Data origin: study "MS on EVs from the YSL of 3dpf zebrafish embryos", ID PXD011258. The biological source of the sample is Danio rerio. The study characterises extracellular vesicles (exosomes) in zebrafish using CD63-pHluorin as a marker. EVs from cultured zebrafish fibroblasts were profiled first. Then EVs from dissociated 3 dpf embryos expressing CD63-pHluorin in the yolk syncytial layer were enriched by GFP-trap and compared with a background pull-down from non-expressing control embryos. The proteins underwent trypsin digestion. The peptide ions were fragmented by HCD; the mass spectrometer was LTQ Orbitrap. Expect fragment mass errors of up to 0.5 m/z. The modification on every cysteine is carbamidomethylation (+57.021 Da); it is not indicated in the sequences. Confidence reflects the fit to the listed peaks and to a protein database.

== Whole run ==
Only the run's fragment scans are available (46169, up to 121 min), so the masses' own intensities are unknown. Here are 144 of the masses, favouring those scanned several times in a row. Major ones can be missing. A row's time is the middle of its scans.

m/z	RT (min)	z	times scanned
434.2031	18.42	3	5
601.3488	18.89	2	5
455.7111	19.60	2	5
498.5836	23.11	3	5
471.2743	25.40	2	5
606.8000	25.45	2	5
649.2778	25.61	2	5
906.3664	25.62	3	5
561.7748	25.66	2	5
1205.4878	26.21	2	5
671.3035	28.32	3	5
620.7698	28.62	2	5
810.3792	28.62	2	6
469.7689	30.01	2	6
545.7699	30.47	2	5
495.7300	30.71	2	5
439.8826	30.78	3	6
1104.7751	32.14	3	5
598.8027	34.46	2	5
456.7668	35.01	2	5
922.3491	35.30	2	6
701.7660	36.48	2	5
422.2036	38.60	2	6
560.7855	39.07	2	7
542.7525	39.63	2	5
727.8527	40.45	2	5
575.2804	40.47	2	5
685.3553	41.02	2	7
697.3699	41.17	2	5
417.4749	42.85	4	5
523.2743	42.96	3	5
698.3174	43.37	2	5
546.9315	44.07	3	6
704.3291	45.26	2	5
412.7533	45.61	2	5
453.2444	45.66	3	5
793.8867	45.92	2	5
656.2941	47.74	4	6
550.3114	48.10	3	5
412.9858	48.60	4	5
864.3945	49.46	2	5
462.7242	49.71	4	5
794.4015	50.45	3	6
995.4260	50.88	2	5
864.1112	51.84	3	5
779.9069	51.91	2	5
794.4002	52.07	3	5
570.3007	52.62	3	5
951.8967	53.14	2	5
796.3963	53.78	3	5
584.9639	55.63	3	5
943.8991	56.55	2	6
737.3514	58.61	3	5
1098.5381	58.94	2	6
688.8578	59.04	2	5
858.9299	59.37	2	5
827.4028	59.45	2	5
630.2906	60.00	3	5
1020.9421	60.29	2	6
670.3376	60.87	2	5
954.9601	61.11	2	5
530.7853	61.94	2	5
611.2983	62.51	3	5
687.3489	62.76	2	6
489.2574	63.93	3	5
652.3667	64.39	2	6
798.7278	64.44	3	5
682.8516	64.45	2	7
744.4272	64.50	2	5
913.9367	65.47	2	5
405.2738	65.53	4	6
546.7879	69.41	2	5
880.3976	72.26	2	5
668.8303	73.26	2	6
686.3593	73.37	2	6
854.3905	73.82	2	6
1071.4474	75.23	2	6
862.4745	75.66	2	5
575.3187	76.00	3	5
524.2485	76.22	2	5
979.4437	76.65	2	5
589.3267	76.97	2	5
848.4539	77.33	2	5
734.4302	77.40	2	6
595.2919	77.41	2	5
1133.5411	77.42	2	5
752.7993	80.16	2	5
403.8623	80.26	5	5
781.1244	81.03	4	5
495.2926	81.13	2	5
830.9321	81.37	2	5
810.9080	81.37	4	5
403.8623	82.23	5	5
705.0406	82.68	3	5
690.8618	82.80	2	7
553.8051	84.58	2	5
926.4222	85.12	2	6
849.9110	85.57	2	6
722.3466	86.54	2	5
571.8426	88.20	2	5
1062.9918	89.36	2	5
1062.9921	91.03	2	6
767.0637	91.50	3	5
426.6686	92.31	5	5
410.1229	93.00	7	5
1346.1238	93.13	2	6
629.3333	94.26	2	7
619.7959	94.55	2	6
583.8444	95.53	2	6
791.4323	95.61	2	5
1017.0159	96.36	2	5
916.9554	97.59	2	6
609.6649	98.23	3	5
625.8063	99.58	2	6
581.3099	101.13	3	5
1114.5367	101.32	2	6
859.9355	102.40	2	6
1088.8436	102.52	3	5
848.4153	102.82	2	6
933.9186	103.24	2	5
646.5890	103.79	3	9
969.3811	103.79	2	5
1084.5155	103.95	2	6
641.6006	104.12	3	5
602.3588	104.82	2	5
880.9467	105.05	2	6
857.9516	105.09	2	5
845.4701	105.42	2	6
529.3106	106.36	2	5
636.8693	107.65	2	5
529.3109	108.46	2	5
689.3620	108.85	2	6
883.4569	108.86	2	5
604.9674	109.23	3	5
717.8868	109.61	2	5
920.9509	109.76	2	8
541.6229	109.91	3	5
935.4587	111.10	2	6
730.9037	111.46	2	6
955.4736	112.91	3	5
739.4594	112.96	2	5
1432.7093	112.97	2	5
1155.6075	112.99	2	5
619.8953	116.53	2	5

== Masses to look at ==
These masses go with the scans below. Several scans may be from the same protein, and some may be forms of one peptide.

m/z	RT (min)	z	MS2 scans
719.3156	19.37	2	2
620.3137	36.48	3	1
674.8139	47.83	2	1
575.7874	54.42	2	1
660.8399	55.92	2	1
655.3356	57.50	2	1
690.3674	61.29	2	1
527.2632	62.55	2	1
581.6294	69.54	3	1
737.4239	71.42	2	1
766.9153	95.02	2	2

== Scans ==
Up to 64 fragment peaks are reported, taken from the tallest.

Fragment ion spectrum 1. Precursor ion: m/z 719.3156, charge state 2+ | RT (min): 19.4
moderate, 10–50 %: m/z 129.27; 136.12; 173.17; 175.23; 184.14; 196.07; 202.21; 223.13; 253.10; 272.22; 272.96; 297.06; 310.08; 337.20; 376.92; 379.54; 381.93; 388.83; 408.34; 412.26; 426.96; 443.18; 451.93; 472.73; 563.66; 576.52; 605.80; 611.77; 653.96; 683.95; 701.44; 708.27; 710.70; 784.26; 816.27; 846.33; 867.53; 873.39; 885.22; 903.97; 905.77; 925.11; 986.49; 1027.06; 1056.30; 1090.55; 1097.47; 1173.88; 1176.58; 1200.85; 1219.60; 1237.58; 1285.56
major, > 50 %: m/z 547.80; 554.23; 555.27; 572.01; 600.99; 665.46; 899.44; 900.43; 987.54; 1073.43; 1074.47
Fragment annotation:
ion	m/z
y1	175.23
y2	272.22
y5	554.23
y7	784.26
y8	899.44
y9	986.49
y10	1073.43
b2	202.21
b4	451.93
b2-H2O	184.14
a3	337.20
precursor-H2O++	710.70
Imm-Y	136.12
Call: NSYSSDETPGQPR
Confidence: 99%

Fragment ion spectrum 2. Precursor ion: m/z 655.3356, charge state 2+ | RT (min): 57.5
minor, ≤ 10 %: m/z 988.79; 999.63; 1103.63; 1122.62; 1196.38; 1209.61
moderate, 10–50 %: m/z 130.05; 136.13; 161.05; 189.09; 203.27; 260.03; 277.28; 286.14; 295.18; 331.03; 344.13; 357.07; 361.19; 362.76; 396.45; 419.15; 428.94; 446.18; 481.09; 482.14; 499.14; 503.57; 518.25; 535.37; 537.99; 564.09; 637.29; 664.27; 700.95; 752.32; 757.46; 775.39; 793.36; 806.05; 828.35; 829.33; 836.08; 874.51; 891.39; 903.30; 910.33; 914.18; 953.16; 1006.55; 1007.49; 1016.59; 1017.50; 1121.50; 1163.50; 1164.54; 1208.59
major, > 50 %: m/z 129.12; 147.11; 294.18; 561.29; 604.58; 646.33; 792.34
Fragment annotation:
ion	m/z
y1	147.11
y2	294.18
y4	535.37
y5	664.27
y6	792.34
y7	891.39
y7++	446.18
y8	1006.55
y9	1121.50
y9++	561.29
y10	1208.59
b2	189.09
b4	419.15
b5	518.25
b7	775.39
b8	903.30
b9	1016.59
b10	1163.50
y1-H2O	129.12
y7-NH3	874.51
y9-H2O	1103.63
b3-H2O	286.14
a2	161.05
y6 isotope	793.36
y8 isotope	1007.49
b9 isotope	1017.50
y9 isotope	1122.62
b10 isotope	1164.54
y10 isotope	1209.61
Call: TSDDVKEQIFK
Confidence: 99%

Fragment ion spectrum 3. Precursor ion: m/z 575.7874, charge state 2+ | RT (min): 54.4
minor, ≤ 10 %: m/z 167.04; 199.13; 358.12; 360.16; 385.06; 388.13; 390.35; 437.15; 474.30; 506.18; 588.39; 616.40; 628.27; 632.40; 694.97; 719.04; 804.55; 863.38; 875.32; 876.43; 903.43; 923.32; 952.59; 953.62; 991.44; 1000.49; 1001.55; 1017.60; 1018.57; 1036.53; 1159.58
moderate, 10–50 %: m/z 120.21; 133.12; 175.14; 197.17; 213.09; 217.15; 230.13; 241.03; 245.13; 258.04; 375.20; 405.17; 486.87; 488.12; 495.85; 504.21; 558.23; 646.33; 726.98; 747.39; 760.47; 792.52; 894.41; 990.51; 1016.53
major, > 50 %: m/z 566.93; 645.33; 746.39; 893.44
Fragment annotation:
ion	m/z
y1	175.14
y3	375.20
y4	474.30
y5	588.39
y6	645.33
y7	746.39
y8	893.44
y9	990.51
y9++	495.85
b2	258.04
b3	405.17
b4	506.18
b8	863.38
y3-NH3	358.12
y6-NH3	628.27
y9-H2O++	486.87
b2-NH3	241.03
b3-NH3	388.13
a1	133.12
a2	230.13
precursor-H2O++	566.93
y6 isotope	646.33
y7 isotope	747.39
y8 isotope	894.41
y9 isotope	991.44
Call: CPFTGNVSIR
Confidence: 99%

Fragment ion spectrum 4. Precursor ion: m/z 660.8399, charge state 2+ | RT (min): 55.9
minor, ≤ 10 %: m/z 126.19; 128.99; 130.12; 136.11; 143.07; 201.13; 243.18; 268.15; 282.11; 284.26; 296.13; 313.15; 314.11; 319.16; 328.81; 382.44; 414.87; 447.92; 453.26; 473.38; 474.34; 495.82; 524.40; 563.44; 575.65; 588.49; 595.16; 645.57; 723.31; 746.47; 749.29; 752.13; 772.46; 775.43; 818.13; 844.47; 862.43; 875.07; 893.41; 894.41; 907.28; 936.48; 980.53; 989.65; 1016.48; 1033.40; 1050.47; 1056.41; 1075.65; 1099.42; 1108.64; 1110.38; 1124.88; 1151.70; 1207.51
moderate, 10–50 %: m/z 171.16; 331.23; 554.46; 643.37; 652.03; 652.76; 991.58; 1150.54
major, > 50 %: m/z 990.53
Relative to scan 3, the neutral mass is about 170.10 Da heavier. Shared peaks include that scan's y4, y5, y7, y8, y9 and y9++. Moved by the same mass: scan 3's b8 to 1033.40 (b9 here).
Fragment annotation:
ion	m/z
y4	474.34
y5	588.49
y7	746.47
y8	893.41
y9	990.53
y9++	495.82
y10	1150.54
b1	171.16
b2	331.23
b9	1033.40
b2-H2O	313.15
b9-NH3	1016.48
a1	143.07
precursor-H2O++	652.03
precursor-NH3++	652.76
y8 isotope	894.41
y9 isotope	991.58
y10 isotope	1151.70
Call: [+42.0106]-KCPFTGNVSIR
Confidence: 80%
Other contenders: K[+42.0106]CPFTGNVSIR (prob. 5%)

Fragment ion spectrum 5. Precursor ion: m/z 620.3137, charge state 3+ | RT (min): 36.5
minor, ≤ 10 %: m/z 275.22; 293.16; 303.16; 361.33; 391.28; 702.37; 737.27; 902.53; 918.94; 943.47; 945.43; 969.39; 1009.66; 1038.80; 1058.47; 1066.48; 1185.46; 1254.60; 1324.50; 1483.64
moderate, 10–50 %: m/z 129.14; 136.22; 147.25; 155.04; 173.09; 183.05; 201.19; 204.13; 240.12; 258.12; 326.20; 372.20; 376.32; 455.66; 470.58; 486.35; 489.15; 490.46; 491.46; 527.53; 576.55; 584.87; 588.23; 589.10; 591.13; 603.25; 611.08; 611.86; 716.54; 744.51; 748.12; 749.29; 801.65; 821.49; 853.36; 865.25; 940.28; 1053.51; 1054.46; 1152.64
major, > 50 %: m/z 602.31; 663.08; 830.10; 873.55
Fragment annotation:
ion	m/z
y1	147.25
y2	275.22
y3	376.32
y5	602.31
y6	716.54
y7	853.36
y8	940.28
y8++	470.58
y9	1053.51
y9++	527.53
y10	1152.64
y12	1324.50
y12++	663.08
y13++	744.51
y14++	801.65
y15++	830.10
y16++	873.55
b2	201.19
b4	372.20
b14	1483.64
b2-H2O	183.05
b3-H2O	240.12
b6-H2O	588.23
b9-NH3	902.53
a2	173.09
b3 or y2-NH3	258.12
Imm-Y	136.22
y5 isotope	603.25
y9 isotope	1054.46
Call: [+42.0106]-ASGNYATVISHNPETKK
Confidence: 85%

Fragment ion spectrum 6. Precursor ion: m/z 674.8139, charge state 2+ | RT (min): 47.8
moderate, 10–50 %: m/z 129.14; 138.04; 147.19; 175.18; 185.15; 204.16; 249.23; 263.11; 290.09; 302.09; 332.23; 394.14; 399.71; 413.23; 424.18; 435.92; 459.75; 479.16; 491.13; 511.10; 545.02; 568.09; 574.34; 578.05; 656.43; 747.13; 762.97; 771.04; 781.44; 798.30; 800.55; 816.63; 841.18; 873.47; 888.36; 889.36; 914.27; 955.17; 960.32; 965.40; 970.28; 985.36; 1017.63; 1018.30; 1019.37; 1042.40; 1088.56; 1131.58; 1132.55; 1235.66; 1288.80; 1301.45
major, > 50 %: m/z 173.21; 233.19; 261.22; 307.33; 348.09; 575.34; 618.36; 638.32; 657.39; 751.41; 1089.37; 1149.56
Fragment annotation:
ion	m/z
y1	147.19
y2	307.33
y5	638.32
y6	751.41
y7	888.36
y8	1017.63
y9	1088.56
y9++	545.02
y10	1235.66
y10++	618.36
b2	261.22
b3	332.23
b7	798.30
b9	1042.40
y1-H2O	129.14
a2	233.19
y7-H2O++ or y3	435.92
Call: IFAEHISDECK
Confidence: 99%

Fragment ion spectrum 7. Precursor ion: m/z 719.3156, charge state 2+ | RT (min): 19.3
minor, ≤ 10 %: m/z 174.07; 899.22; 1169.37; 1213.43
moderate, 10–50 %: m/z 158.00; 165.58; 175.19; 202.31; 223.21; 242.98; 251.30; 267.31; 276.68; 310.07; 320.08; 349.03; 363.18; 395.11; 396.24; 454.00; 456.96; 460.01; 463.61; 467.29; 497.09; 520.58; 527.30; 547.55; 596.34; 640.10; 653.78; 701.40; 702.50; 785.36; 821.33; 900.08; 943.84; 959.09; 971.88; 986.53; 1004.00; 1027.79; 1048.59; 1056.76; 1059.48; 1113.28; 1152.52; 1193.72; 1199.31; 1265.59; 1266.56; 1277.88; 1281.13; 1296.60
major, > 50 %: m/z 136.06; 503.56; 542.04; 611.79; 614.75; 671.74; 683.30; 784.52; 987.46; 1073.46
Same precursor as scan 1 and at about the same time. The peaks in common include scan 1's b2, y1, y7, y9 and y10.
Fragment annotation:
ion	m/z
y1	175.19
y7	784.52
y9	986.53
y10	1073.46
b2	202.31
a2	174.07
Imm-Y	136.06
y7 isotope	785.36
Call: NSYSSDETPGQPR
Confidence: 99%

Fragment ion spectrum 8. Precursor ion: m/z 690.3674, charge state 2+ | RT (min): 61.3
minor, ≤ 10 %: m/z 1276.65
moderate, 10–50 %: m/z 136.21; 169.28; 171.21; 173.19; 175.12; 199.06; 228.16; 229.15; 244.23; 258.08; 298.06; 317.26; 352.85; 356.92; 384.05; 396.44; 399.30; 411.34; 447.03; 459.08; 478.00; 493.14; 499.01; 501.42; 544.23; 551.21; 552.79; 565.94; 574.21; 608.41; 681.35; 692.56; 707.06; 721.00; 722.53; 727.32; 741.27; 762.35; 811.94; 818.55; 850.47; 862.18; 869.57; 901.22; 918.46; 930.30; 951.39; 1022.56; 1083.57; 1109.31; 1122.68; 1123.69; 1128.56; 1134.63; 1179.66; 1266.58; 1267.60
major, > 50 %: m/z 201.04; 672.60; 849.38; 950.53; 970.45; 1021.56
Fragment annotation:
ion	m/z
y1	175.12
y4	544.23
y6	762.35
y7	849.38
y8	950.53
y9	1021.56
y11	1179.66
y12	1266.58
b2	201.04
b3	258.08
a2	173.19
precursor-H2O++	681.35
y7 isotope	850.47
y8 isotope	951.39
y9 isotope	1022.56
y12 isotope	1267.60
Call: ISGTATSAFQQLR
Confidence: 99%

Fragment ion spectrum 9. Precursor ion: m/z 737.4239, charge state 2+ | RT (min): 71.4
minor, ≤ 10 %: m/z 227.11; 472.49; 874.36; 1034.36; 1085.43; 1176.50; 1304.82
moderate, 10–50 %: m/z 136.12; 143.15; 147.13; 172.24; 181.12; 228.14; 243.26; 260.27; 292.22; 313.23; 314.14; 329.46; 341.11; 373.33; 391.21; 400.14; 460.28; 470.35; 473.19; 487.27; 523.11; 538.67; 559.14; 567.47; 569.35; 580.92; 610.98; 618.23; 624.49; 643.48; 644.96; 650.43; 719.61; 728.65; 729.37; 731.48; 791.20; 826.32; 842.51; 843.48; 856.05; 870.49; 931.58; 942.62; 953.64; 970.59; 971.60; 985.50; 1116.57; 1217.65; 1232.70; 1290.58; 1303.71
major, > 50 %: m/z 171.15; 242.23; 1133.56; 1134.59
Fragment annotation:
ion	m/z
y1	147.13
y2	260.27
y3	373.33
y4	472.49
y8	842.51
y9	970.59
y10	1133.56
y10++	567.47
y11	1232.70
y12	1303.71
b2	171.15
b4	341.11
b9	931.58
b7-NH3	729.37
b10-NH3	985.50
a2	143.15
a4	313.23
b3 or y2-H2O	242.23
precursor-H2O++	728.65
Imm-Y	136.12
y8 isotope	843.48
y9 isotope	971.60
y12 isotope	1304.82
Call: AVAVYQNNAAVILK
Confidence: 99%

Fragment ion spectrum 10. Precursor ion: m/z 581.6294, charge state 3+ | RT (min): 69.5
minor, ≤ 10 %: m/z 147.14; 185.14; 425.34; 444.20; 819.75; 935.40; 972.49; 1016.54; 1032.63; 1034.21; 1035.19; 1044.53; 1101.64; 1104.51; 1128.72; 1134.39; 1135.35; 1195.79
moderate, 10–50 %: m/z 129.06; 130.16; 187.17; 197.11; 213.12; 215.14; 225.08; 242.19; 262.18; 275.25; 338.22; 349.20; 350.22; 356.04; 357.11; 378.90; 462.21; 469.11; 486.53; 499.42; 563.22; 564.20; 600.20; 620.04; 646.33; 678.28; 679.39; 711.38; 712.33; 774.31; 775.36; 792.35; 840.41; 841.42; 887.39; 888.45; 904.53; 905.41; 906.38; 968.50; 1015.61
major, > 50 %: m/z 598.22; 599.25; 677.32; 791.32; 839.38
Fragment annotation:
ion	m/z
y1	147.14
y2	262.18
y3	349.20
y4	462.21
y5	563.22
y7	677.32
y8	791.32
y9	904.53
y10	1032.63
b2	225.08
b3	338.22
b4	469.11
b5	598.22
b6	711.38
b7	839.38
y1-H2O	129.06
y8-NH3	774.31
y9-NH3	887.39
b8-NH3	935.40
a2	197.11
y8-NH3 isotope	775.36
y8 isotope	792.35
Call: SHLMEIQLNGGTISDK
Confidence: 99%

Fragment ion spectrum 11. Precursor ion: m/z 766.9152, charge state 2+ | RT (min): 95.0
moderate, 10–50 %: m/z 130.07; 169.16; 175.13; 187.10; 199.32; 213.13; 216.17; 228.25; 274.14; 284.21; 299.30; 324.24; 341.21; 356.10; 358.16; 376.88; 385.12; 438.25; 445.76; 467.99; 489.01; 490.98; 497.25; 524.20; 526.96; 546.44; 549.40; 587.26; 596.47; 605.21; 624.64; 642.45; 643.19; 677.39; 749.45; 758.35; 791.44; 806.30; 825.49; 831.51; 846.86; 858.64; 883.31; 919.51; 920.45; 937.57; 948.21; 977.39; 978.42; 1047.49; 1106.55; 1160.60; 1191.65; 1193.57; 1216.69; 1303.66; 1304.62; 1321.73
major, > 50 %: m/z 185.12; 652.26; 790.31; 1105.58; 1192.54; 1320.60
Fragment annotation:
ion	m/z
y1	175.13
y2	274.14
y4	549.40
y5	677.39
y6	790.31
y7	919.51
y8	1105.58
y9	1192.54
y10	1320.60
b2	213.13
b3	341.21
y10-NH3	1303.66
b3-NH3	324.24
a2	185.12
y6 isotope	791.44
y8 isotope	1106.55
y9 isotope	1193.57
y10 isotope	1321.73
Call: IVQSWELQQFVR
Confidence: 99%

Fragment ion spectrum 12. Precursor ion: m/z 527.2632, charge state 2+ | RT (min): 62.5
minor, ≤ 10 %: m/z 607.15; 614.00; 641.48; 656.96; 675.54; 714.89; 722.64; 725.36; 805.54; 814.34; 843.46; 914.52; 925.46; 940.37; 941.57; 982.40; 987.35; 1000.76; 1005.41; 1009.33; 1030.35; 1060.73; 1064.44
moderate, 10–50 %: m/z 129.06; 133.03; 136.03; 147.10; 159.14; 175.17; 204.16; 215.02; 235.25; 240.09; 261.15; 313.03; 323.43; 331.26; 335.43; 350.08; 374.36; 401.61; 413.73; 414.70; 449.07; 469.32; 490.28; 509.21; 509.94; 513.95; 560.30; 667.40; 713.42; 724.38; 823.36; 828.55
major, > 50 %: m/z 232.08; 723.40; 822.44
Fragment annotation:
ion	m/z
y1	147.10
y2	261.15
y3	374.36
y4	560.30
y5	723.40
y6	822.44
y7	982.40
b2	232.08
b3	331.26
y1-H2O	129.06
b3-H2O	313.03
a2	204.16
Imm-Y	136.03
Imm-W	159.14
y5 isotope	724.38
y6 isotope	823.36
Call: ACVYWLNK
Confidence: 99%

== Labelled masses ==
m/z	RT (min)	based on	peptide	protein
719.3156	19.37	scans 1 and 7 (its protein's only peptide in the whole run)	NSYSSDETPGQPR	zgc:77929 (rests on one peptide)
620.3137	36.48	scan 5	[+42.0106]-ASGNYATVISHNPETKK	rpl8
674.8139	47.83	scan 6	IFAEHISDECK	rpl3
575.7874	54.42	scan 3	CPFTGNVSIR	rps11
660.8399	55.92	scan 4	[+42.0106]-KCPFTGNVSIR (site uncertain)	rps11
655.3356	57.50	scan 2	TSDDVKEQIFK	rps13
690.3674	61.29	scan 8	ISGTATSAFQQLR	apobb.2
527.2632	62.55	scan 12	ACVYWLNK	slc3a2a
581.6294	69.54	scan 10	SHLMEIQLNGGTISDK	rpl3
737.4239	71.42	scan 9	AVAVYQNNAAVILK	apobb.2
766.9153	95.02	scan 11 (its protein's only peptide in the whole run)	IVQSWELQQFVR	smpd2a (rests on one peptide)

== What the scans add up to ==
- Scans 3 and 4: 2 peptides of Small ribosomal subunit protein uS17 (rps11, Q7ZV05). These scans cover residues 60-70 of its 159 residues.
- Scans 6 and 10: 2 peptides of Large ribosomal subunit protein uL3 (rpl3, Q6Q418). These scans cover residues 105-115 and 178-193 of its 403 residues.
- Scans 8 and 9: 2 peptides of Apolipoprotein B-100 (apobb.2, A0A8M1RMK1). These scans cover residues 1996-2009 and 2307-2319 of its 2633 residues.